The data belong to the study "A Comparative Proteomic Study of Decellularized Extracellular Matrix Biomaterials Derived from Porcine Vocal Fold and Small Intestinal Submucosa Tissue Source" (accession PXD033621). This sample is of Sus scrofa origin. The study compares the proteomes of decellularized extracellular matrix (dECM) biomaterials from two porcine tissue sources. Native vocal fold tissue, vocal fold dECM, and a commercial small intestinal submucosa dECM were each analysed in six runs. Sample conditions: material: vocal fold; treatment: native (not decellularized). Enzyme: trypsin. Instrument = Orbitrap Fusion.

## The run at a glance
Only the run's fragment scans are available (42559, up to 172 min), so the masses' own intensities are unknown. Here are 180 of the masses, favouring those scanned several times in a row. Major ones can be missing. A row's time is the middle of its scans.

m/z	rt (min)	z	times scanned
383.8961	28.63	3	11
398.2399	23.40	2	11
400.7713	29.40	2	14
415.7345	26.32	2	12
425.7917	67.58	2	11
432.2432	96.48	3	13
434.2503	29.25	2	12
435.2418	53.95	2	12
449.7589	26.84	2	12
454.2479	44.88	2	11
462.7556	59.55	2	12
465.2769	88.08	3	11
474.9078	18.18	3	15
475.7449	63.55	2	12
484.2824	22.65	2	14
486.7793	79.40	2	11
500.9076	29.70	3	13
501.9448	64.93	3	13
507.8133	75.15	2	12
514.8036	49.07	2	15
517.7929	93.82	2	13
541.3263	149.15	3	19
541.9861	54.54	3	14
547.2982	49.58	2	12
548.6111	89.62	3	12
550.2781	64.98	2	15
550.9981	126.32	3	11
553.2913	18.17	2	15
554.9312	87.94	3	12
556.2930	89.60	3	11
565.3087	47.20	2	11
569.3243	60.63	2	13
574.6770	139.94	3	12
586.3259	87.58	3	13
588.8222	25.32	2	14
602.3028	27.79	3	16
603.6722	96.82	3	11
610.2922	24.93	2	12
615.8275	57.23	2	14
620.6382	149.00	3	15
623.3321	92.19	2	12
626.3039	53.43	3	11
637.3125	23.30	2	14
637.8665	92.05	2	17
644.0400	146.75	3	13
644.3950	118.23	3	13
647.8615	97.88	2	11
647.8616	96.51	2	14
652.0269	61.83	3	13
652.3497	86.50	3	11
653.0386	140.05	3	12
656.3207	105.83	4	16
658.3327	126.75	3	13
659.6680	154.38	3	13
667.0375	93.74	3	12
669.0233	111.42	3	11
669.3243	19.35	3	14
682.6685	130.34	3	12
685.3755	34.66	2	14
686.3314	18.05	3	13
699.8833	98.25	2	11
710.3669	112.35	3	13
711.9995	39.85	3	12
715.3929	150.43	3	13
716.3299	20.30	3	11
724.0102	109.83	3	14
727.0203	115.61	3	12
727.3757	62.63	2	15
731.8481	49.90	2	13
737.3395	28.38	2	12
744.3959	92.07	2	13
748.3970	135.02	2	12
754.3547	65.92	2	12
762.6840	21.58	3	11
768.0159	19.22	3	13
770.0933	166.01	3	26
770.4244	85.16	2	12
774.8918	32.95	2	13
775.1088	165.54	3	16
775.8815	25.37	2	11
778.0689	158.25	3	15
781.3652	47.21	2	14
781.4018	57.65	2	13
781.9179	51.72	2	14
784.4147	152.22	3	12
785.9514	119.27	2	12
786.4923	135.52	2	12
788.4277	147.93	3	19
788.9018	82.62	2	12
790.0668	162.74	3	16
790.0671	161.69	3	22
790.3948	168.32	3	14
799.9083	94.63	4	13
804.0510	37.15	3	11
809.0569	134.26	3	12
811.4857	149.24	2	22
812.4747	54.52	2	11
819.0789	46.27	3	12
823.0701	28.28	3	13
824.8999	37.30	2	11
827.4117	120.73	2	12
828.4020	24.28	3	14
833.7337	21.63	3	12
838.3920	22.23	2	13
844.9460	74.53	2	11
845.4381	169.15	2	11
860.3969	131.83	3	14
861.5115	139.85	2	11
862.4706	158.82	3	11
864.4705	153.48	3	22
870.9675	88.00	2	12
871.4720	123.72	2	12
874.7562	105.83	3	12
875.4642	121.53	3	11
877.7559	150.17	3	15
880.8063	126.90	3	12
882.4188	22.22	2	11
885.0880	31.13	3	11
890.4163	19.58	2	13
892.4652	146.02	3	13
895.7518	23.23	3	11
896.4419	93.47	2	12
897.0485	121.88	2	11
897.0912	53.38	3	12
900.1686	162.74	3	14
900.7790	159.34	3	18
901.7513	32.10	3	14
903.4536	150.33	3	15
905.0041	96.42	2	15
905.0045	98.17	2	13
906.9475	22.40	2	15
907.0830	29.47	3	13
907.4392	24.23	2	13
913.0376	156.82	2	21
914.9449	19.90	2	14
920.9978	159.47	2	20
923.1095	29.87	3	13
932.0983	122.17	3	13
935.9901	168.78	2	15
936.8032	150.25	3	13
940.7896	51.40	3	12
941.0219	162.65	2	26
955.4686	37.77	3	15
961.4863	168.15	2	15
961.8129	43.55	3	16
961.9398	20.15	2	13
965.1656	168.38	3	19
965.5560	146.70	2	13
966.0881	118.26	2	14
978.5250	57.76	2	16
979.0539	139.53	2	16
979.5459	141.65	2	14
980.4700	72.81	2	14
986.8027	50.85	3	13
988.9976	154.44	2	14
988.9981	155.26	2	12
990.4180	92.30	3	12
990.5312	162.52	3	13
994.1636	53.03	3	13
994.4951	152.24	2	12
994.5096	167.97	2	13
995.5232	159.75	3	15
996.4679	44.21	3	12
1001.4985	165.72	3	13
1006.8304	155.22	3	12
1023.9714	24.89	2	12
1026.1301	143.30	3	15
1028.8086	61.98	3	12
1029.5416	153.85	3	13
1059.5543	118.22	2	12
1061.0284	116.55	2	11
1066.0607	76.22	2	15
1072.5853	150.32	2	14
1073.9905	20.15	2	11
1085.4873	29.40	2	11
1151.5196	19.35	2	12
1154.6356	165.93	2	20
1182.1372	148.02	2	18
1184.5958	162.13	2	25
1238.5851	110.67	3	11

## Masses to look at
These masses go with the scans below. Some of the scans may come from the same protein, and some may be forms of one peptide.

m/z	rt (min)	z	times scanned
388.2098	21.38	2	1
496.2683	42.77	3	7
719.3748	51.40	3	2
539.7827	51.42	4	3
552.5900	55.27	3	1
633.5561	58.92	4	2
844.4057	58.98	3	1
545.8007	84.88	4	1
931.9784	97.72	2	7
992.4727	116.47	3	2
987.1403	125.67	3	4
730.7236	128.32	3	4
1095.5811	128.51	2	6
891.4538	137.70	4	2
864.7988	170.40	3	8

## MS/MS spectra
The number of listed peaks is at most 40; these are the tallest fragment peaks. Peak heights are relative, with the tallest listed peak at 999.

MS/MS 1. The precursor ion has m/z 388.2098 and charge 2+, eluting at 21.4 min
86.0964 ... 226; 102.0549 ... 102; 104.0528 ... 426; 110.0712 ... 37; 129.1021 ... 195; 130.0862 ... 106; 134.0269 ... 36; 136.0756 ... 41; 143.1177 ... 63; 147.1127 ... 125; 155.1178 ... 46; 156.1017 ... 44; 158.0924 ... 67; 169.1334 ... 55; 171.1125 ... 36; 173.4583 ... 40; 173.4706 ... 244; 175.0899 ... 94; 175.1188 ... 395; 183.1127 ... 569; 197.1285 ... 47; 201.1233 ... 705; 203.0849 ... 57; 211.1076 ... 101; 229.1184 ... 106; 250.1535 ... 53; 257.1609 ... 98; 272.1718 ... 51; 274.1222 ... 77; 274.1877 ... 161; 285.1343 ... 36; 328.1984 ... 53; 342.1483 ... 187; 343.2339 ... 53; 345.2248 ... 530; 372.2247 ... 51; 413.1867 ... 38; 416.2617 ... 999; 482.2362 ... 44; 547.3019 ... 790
Fragment annotation:
416.2617 → y4
547.3019 → y5
201.1233 → a2
345.2248 → y3
104.0528 → imm. M
175.1188 → y1
342.1483 → b3-H2O
274.1877 → y2
229.1184 → b2
102.0549 → a1
211.1076 → b2-H2O
257.1609 → y2-NH3
175.0899 → internal-MA-CO
274.1222 → internal-MAA
158.0924 → y1-NH3
143.1177 → internal-AV-CO
203.0849 → internal-MA
328.1984 → y3-NH3
413.1867 → b4-H2O
171.1125 → internal-AV
Putative IDs: {"EVMAAVR": "98%"}
Protein: Collagen alpha-3(VI) chain (A0A8D2BFA8)

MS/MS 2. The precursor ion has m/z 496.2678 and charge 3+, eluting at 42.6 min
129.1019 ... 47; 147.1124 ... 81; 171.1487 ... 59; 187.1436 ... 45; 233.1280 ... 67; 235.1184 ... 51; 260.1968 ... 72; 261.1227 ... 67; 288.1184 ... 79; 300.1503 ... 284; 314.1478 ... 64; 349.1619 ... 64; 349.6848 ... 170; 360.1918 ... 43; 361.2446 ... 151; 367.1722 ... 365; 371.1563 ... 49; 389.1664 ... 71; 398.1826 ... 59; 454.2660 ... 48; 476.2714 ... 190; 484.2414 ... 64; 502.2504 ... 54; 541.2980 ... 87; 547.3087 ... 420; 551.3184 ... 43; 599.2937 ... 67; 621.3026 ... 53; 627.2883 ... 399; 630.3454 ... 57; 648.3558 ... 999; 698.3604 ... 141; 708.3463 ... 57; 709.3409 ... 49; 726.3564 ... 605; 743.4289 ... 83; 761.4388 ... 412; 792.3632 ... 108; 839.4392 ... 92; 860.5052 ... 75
Fragment annotation:
648.3558 → y6
726.3564 → b6
547.3087 → y5
761.4388 → y7
627.2883 → b5
367.1722 → b3
476.2714 → y4
361.2446 → y3
698.3604 → a6
839.4392 → b7
743.4289 → y7-H2O
147.1124 → y1
288.1184 → internal-TAD
860.5052 → y8
260.1968 → y2
389.1664 → internal-TADT
233.1280 → internal-PY-CO
261.1227 → internal-PY
599.2937 → a5
349.1619 → b3-H2O
314.1478 → b5(2+)
398.1826 → internal-HPY
630.3454 → y6-H2O
708.3463 → b6-H2O
235.1184 → internal-HP
129.1019 → y1-H2O
360.1918 → internal-PYV
Putative IDs: {"TQHPYVLTADTLK": "99%"}
Protein: Collagen alpha-3(VI) chain (A0A8D2BFA8)

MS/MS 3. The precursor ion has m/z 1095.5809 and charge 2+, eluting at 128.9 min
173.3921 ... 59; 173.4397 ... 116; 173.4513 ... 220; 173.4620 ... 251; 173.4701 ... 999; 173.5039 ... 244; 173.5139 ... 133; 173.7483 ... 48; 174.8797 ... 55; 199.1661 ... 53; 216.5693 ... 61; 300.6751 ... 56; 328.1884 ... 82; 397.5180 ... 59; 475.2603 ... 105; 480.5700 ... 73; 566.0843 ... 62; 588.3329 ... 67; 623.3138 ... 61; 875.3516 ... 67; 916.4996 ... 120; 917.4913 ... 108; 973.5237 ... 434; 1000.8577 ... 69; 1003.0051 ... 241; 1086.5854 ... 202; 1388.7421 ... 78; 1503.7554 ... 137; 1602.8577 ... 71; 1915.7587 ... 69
Fragment annotation:
973.5237 → y9
1086.5854 → y10
1503.7554 → y15
916.4996 → y8
475.2603 → b4
328.1884 → b3
1388.7421 → y14
588.3329 → b5
Putative IDs: {"DIVFLVDGSSALGPANFQAIR": "90%"}
Protein: Collagen alpha-3(VI) chain (A0A8D2BFA8)

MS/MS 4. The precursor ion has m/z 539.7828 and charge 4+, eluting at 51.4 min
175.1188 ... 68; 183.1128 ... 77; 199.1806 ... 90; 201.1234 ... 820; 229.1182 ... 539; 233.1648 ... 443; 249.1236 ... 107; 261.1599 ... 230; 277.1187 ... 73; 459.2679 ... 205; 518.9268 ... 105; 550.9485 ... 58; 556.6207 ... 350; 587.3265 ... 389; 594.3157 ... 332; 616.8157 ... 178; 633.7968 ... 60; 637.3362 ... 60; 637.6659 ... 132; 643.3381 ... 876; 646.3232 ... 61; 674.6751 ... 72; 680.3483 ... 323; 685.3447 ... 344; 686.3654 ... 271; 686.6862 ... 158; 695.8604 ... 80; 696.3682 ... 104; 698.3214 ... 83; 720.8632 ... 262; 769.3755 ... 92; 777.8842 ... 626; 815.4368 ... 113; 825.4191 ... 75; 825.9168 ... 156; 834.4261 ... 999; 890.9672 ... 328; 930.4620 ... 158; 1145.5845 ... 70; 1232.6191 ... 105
Fragment annotation:
834.4261 → y15(2+)
643.3381 → y17(3+)
201.1234 → a2
777.8842 → y14(2+)
229.1182 → b2
233.1648 → internal-FL-CO
587.3265 → y5
556.6207 → y15(3+)
685.3447 → y12(2+)
594.3157 → y16(3+)
890.9672 → y16(2+)
720.8632 → y13(2+)
261.1599 → internal-FL
459.2679 → y4
616.8157 → y11(2+)
930.4620 → y8
825.9168 → y15-NH3(2+)
815.4368 → y7
249.1236 → internal-EF-CO
518.9268 → y14(3+)
1232.6191 → y11
769.3755 → y14-NH3(2+)
825.4191 → y15-H2O(2+)
277.1187 → internal-EF
1145.5845 → y10
175.1188 → y1
Putative IDs: {"VEFLLNAHSSKDEVQNAVR": "99%"}
Protein: Collagen alpha-3(VI) chain (A0A8D2BFA8)

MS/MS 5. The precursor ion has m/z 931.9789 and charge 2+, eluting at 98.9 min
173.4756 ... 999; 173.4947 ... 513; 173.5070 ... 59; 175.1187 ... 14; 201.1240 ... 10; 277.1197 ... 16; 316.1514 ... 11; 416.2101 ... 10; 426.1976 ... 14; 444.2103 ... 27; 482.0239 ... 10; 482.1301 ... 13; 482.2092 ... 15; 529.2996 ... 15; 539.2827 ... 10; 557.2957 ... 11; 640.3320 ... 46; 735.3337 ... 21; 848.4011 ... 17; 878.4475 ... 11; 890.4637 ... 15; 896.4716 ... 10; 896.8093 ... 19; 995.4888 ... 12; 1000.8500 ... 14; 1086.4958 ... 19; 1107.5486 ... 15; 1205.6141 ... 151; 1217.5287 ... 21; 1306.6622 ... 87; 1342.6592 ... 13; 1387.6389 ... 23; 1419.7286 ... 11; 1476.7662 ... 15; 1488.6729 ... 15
Fragment annotation:
1205.6141 → y10
1306.6622 → y11
640.3320 → b7-H2O
444.2103 → b5
735.3337 → y6
848.4011 → y7
529.2996 → a6
1476.7662 → y13
426.1976 → b5-H2O
175.1187 → y1
995.4888 → y8
1419.7286 → y12
316.1514 → b3
557.2957 → b6
201.1240 → b2
539.2827 → b6-H2O
Putative IDs: {"LSDAGITPLFLTSQEDR": "99%"}
Protein: Collagen alpha-3(VI) chain (A0A8D2BFA8)

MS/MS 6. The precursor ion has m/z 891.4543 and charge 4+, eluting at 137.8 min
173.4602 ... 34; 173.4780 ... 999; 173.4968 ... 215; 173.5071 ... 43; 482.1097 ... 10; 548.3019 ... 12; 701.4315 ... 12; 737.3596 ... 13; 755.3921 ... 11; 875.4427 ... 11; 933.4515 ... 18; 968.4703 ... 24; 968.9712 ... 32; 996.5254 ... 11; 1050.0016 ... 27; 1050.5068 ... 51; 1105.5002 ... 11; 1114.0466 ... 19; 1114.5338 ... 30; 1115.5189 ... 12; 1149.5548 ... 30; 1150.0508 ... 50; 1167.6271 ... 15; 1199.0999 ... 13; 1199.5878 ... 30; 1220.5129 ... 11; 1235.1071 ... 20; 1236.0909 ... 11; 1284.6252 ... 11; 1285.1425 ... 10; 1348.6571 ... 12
Fragment annotation:
1050.5068 → y17(2+) 13C
1150.0508 → y19(2+) 13C
968.9712 → y16(2+) 13C
1149.5548 → y19(2+)
1050.0016 → y17(2+)
968.4703 → y16(2+)
1114.0466 → y18(2+)
1199.0999 → y20(2+)
875.4427 → y14(2+)
1105.5002 → y18-NH3(2+)
755.3921 → b7
996.5254 → b9
Putative IDs: {"LDIGQDLIQVAVAQYADTVRPEFYFNTHPNK": "90%"}
Protein: Collagen alpha-3(VI) chain (A0A8D2BFA8)

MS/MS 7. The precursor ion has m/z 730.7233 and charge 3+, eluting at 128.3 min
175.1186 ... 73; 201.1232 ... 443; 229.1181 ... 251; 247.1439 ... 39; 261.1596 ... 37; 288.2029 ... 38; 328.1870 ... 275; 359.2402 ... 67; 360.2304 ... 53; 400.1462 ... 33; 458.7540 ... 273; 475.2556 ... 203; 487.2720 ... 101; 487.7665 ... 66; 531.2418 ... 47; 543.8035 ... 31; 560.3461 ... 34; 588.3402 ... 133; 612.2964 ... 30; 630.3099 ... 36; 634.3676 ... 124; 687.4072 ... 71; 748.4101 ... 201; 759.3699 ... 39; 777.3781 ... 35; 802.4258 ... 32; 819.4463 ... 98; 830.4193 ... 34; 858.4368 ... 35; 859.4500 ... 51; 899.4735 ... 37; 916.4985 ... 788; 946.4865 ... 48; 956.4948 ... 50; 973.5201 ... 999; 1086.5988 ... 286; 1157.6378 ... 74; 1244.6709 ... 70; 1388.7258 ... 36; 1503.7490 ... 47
The same neutral mass as scan 3, in a different charge state. Shared peaks include scan 3's b3, b4, b5, y8, y9, y10, y14 and y15.
Fragment annotation:
973.5201 → y9
916.4985 → y8
201.1232 → a2
1086.5988 → y10
328.1870 → b3
458.7540 → y8(2+)
229.1181 → b2
475.2556 → b4
748.4101 → y6
588.3402 → b5
634.3676 → y5
819.4463 → y7
1157.6378 → y11
175.1186 → y1
687.4072 → b6
1244.6709 → y12
359.2402 → y3
360.2304 → internal-IVF
859.4500 → b8
956.4948 → y9-NH3
946.4865 → b9
1503.7490 → y15
247.1439 → internal-VF
288.2029 → y2
261.1596 → internal-FL
899.4735 → y8-NH3
1388.7258 → y14
560.3461 → a5
802.4258 → b7
543.8035 → y10(2+)
Putative IDs: {"DIVFLVDGSSALGPANFQAIR": "99%"}
Protein: Collagen alpha-3(VI) chain (A0A8D2BFA8)

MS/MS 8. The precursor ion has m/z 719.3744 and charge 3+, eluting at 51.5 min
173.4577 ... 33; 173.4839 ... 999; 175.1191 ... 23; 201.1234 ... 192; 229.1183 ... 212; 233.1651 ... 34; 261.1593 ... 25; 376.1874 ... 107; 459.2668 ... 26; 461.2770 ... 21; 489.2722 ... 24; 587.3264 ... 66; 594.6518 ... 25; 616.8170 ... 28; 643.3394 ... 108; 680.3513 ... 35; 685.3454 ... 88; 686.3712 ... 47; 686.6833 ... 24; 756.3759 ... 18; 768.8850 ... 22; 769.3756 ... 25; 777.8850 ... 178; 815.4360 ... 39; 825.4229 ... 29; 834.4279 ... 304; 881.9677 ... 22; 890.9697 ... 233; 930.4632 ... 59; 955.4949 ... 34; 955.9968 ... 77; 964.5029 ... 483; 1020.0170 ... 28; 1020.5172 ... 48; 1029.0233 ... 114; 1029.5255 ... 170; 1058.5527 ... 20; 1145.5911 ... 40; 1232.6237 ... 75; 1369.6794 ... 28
The same neutral mass as scan 4, in a different charge state and at about the same time. Shared peaks include scan 4's y10, y11, y11(2+), y12(2+), y14(2+), y15(2+), y16(2+) and y17(3+).
Fragment annotation:
964.5029 → y17(2+)
834.4279 → y15(2+)
890.9697 → y16(2+)
229.1183 → b2
201.1234 → a2
777.8850 → y14(2+)
1029.5255 → y18(2+) 13C
1029.0233 → y18(2+)
643.3394 → y17(3+)
376.1874 → b3
685.3454 → y12(2+)
955.9968 → y17-NH3(2+)
1232.6237 → y11
587.3264 → y5
930.4632 → y8
1020.5172 → y18-NH3(2+)
1145.5911 → y10
815.4360 → y7
233.1651 → internal-FL-CO
955.4949 → y17-H2O(2+)
825.4229 → y15-H2O(2+)
1020.0170 → y18-H2O(2+)
1369.6794 → y12
616.8170 → y11(2+)
459.2668 → y4
769.3756 → y14-NH3(2+)
261.1593 → internal-FL
489.2722 → b4
175.1191 → y1
768.8850 → y14-H2O(2+)
881.9677 → y16-H2O(2+)
461.2770 → a4
1058.5527 → y9
Putative IDs: {"VEFLLNAHSSKDEVQNAVR": "99%"}
Protein: Collagen alpha-3(VI) chain (A0A8D2BFA8)

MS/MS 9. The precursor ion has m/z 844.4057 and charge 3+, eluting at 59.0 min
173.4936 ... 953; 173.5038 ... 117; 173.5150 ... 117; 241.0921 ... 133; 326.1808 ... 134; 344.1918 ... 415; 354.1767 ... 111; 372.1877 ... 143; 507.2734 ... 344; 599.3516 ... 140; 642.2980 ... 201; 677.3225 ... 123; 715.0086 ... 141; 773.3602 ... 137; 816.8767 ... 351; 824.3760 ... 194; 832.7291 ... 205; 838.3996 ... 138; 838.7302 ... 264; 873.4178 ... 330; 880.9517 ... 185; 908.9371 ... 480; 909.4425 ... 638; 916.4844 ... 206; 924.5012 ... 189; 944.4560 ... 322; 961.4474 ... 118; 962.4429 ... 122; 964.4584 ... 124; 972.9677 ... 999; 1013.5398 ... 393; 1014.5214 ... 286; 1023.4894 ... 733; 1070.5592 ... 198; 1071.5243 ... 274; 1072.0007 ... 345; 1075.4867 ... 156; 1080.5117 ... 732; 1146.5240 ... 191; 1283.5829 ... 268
Fragment annotation:
972.9677 → y19(2+)
1023.4894 → y20(2+)
1080.5117 → y21(2+)
909.4425 → y17(2+) 13C
908.9371 → y17(2+)
344.1918 → a5
816.8767 → y15(2+)
1072.0007 → y21-NH3(2+)
873.4178 → y16(2+)
944.4560 → y18(2+)
1283.5829 → y12
838.7302 → p-NH3(3+)
642.2980 → y12(2+)
1146.5240 → y11
1075.4867 → y10
372.1877 → b5
838.3996 → p-H2O(3+)
773.3602 → y14(2+)
241.0921 → b4-H2O
964.4584 → y19-NH3(2+)
677.3225 → y7
962.4429 → y9 13C
961.4474 → y9
354.1767 → b5-H2O
Putative IDs: {"GGSGLNTGAALSYVHANHFTEAGGSR": "99%"}
Protein: Collagen alpha-3(VI) chain (A0A8D2BFA8)

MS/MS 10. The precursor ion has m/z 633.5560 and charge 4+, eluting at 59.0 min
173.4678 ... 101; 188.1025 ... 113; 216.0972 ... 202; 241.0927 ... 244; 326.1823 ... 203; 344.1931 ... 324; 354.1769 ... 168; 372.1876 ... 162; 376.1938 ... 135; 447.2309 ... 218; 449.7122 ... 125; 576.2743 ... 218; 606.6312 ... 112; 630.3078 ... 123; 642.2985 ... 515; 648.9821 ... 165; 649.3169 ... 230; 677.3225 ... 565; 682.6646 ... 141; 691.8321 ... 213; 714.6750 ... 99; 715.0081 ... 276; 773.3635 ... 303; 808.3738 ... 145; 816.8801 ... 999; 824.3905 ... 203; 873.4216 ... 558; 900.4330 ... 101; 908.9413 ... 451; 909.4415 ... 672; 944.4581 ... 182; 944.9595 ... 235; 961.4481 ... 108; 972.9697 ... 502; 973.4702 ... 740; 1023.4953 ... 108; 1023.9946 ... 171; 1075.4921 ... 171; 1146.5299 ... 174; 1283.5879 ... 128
The same neutral mass as scan 9, at another charge and at about the same time. Recurring here: scan 9's y12(2+), y14(2+), y15(2+), y16(2+), y17(2+), y18(2+), y19(2+) and y20(2+).
Fragment annotation:
816.8801 → y15(2+)
973.4702 → y19(2+) 13C
909.4415 → y17(2+) 13C
677.3225 → y7
873.4216 → y16(2+)
642.2985 → y12(2+)
972.9697 → y19(2+)
908.9413 → y17(2+)
344.1931 → a5
773.3635 → y14(2+)
241.0927 → b4-H2O
944.9595 → y18(2+) 13C
649.3169 → y19(3+) 13C
447.2309 → y5
576.2743 → y6
691.8321 → y13(2+)
824.3905 → y8
216.0972 → internal-NT
944.4581 → y18(2+)
1146.5299 → y11
1023.9946 → y20(2+) 13C
1075.4921 → y10
354.1769 → b5-H2O
648.9821 → y19(3+)
372.1876 → b5
808.3738 → y15-NH3(2+)
682.6646 → y20(3+)
376.1938 → y4
1283.5879 → y12
188.1025 → internal-NT-CO
961.4481 → y9
1023.4953 → y20(2+)
900.4330 → y17-NH3(2+)
Putative IDs: {"GGSGLNTGAALSYVHANHFTEAGGSR": "99%"}
Protein: Collagen alpha-3(VI) chain (A0A8D2BFA8)

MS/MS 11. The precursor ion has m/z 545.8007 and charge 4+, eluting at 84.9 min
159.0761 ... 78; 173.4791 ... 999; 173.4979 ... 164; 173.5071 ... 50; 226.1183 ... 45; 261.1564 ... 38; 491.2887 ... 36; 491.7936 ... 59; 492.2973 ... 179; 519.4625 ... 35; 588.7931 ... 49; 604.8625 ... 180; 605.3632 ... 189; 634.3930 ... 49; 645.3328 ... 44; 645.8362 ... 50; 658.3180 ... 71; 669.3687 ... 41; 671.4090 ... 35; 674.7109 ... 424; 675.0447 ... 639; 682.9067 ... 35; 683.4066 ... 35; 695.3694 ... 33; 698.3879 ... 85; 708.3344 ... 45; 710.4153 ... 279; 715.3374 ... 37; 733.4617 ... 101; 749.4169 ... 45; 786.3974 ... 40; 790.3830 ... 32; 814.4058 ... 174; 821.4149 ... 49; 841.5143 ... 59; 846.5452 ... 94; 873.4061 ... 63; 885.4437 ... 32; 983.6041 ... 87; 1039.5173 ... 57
Fragment annotation:
675.0447 → y19(3+) 13C
674.7109 → y19(3+)
605.3632 → y11(2+) 13C
604.8625 → y11(2+)
733.4617 → y7
846.5452 → y8
983.6041 → y9
698.3879 → y20(3+)
159.0761 → b2
873.4061 → b9
634.3930 → y6
261.1564 → y3
683.4066 → y13(2+) 13C
682.9067 → y13(2+)
Putative IDs: {"SAGSRIEDGVPQHLVLFLGGK": "99%"}
Protein: Collagen alpha-3(VI) chain (A0A8D2BFA8)

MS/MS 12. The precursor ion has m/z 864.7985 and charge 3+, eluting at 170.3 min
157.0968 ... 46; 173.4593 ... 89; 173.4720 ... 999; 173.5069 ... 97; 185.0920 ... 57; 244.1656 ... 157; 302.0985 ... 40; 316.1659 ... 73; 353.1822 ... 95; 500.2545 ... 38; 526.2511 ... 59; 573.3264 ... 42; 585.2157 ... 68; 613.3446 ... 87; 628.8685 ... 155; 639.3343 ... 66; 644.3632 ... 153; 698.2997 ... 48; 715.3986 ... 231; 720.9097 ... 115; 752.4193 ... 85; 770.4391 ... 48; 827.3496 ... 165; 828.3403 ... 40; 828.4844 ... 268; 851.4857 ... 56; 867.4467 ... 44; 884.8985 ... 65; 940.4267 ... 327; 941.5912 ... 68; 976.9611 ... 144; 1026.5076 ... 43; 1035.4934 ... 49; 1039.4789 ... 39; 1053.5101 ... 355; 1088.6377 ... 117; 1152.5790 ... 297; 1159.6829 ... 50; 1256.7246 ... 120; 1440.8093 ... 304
Fragment annotation:
1053.5101 → b10
940.4267 → b9
1440.8093 → y14
1152.5790 → b11
828.4844 → y8
715.3986 → y7
827.3496 → b8
244.1656 → y2
628.8685 → y12(2+)
644.3632 → y6
1256.7246 → y12
1088.6377 → y10
720.9097 → y14(2+)
353.1822 → internal-PSPA
316.1659 → internal-PAF
585.2157 → b6
639.3343 → internal-PGELEL
526.2511 → internal-PGELE
185.0920 → internal-PS
1159.6829 → y11
1035.4934 → b10-H2O
698.2997 → b7
770.4391 → y15(2+)
157.0968 → internal-PS-CO
573.3264 → y5
302.0985 → b3
500.2545 → internal-PSPAF
Putative IDs: {"N(+0.98)ADPGELELIVPSPAFILAAESLPK": "95%"}
Protein: Collagen alpha-3(VI) chain (A0A8D2BFA8)

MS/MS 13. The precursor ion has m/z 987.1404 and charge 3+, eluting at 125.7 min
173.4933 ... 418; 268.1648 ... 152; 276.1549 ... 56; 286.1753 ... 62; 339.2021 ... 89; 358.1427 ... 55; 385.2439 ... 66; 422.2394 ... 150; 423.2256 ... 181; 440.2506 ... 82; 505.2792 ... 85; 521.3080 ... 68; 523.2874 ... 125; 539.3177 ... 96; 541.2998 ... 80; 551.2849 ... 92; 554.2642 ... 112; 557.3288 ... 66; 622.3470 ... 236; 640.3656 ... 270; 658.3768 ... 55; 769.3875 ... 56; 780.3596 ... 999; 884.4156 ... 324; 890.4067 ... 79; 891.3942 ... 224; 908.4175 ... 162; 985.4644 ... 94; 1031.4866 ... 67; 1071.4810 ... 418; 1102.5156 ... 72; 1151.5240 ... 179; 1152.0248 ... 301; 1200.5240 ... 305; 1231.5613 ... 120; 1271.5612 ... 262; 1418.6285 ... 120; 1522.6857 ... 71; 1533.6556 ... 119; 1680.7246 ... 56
Fragment annotation:
780.3596 → y6
1071.4810 → y8
1200.5240 → y9
1152.0248 → y20(2+) 13C
640.3656 → b7-H2O
1271.5612 → y10
891.3942 → y7-NH3
423.2256 → y3
1151.5240 → y20(2+)
908.4175 → y7
268.1648 → b3-H2O
422.2394 → internal-PAGPV
1418.6285 → y11
1533.6556 → y12
554.2642 → y4
539.3177 → b6-H2O
551.2849 → internal-PAGPVE
890.4067 → y7-H2O
557.3288 → b6
385.2439 → b4
286.1753 → b3
1680.7246 → y13
276.1549 → y2
358.1427 → internal-PEM
658.3768 → b7
Putative IDs: {"VSVVATTPAGPVEAFDFAEYQPEMFEK": "99%"}
Protein: Collagen alpha-3(VI) chain (A0A8D2BFA8)

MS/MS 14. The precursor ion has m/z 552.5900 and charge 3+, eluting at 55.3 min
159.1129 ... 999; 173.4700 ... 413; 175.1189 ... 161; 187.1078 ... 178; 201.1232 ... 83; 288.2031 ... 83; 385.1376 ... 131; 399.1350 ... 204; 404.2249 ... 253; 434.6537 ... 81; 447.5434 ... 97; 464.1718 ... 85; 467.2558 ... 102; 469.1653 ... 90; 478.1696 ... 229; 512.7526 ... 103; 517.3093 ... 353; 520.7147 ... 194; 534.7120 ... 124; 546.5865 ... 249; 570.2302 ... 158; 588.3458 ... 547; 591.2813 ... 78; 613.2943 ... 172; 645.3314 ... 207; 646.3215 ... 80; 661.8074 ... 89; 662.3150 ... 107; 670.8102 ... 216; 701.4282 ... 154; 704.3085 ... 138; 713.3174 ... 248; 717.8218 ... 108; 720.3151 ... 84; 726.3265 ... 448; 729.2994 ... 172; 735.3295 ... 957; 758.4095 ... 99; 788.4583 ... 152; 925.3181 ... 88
Fragment annotation:
159.1129 → a2
735.3295 → y13(2+)
588.3458 → y5
726.3265 → y13-H2O(2+)
517.3093 → y4
404.2249 → y3
546.5865 → p-H2O(3+)
670.8102 → y12(2+)
187.1078 → b2
613.2943 → y11(2+)
175.1189 → y1
701.4282 → y6
788.4583 → y7
662.3150 → y12-H2O(2+) 13C
447.5434 → y12(3+)
661.8074 → y12-H2O(2+)
201.1232 → internal-SL
Putative IDs: {"SVEDAQEASLALTQR + a calcium ion in place of two protons (+37.947 Da) (site open)": "90%"}
Protein: Collagen alpha-3(VI) chain (A0A8D2BFA8)

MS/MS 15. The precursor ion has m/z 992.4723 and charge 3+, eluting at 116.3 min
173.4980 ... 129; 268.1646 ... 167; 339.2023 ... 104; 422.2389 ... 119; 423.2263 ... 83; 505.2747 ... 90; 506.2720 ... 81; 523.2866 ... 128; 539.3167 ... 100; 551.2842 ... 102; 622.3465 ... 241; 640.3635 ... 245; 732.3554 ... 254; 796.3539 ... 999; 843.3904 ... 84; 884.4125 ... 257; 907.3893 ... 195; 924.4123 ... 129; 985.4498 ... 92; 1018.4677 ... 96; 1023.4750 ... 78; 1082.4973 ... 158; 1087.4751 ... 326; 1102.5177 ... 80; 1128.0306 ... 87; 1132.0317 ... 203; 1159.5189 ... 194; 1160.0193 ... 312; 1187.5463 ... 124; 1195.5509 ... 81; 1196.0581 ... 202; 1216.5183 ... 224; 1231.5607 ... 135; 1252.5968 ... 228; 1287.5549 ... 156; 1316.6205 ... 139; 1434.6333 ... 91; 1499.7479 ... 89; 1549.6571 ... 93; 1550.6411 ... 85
Compared with scan 13, this peptide measures about 16.00 Da heavier. Recurring here: scan 13's y3. Moved by the same mass: that scan's y6 to 796.3539, y7 to 924.4123, y8 to 1087.4751, y9 to 1216.5183, y10 to 1287.5549.
Fragment annotation:
796.3539 → y6
1087.4751 → y8
1160.0193 → y20(2+) 13C
732.3554 → y6-CH4SO
640.3635 → b7-H2O
1216.5183 → y9
907.3893 → y7-NH3
1159.5189 → y20(2+)
268.1646 → b3-H2O
1287.5549 → y10
924.4123 → y7
422.2389 → internal-PAGPV
551.2842 → internal-PAGPVE
539.3167 → b6-H2O
1549.6571 → y12
1434.6333 → y11
423.2263 → y3
1023.4750 → y8-CH4SO
Putative IDs: {"VSVVATTPAGPVEAFDFAEYQPEM(+15.99)FEK": "90%"}
Protein: Collagen alpha-3(VI) chain (A0A8D2BFA8)

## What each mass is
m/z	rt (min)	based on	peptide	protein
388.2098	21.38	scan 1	EVMAAVR	Collagen alpha-3(VI) chain (A0A8D2BFA8)
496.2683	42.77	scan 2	TQHPYVLTADTLK	Collagen alpha-3(VI) chain (A0A8D2BFA8)
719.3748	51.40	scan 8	VEFLLNAHSSKDEVQNAVR	Collagen alpha-3(VI) chain (A0A8D2BFA8)
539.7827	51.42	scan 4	VEFLLNAHSSKDEVQNAVR	Collagen alpha-3(VI) chain (A0A8D2BFA8)
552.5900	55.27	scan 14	SVEDAQEASLALTQR with a calcium ion in place of two protons (+37.947 Da) (unlocalised)	Collagen alpha-3(VI) chain (A0A8D2BFA8)
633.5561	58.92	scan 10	GGSGLNTGAALSYVHANHFTEAGGSR	Collagen alpha-3(VI) chain (A0A8D2BFA8)
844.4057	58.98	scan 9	GGSGLNTGAALSYVHANHFTEAGGSR	Collagen alpha-3(VI) chain (A0A8D2BFA8)
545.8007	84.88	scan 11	SAGSRIEDGVPQHLVLFLGGK	Collagen alpha-3(VI) chain (A0A8D2BFA8)
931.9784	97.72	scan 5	LSDAGITPLFLTSQEDR	Collagen alpha-3(VI) chain (A0A8D2BFA8)
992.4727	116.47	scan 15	VSVVATTPAGPVEAFDFAEYQPEM(+15.99)FEK	Collagen alpha-3(VI) chain (A0A8D2BFA8)
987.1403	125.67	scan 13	VSVVATTPAGPVEAFDFAEYQPEMFEK	Collagen alpha-3(VI) chain (A0A8D2BFA8)
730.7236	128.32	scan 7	DIVFLVDGSSALGPANFQAIR	Collagen alpha-3(VI) chain (A0A8D2BFA8)
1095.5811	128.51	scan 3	DIVFLVDGSSALGPANFQAIR	Collagen alpha-3(VI) chain (A0A8D2BFA8)
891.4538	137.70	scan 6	LDIGQDLIQVAVAQYADTVRPEFYFNTHPNK	Collagen alpha-3(VI) chain (A0A8D2BFA8)
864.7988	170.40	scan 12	N(+0.98)ADPGELELIVPSPAFILAAESLPK	Collagen alpha-3(VI) chain (A0A8D2BFA8)

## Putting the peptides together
- Scans 1, 2, 3, 4, 5, 6, 7, 8, 9, 10, 11, 12, 13, 14 and 15: 11 peptides of Collagen alpha-3(VI) chain (A0A8D2BFA8). These scans cover residues 444-464, 474-504, 506-512, 715-740, 979-1003, 1282-1300, 1531-1551, 1745-1759, 1877-1903, 1909-1921 and 2320-2336 of its 2911 residues.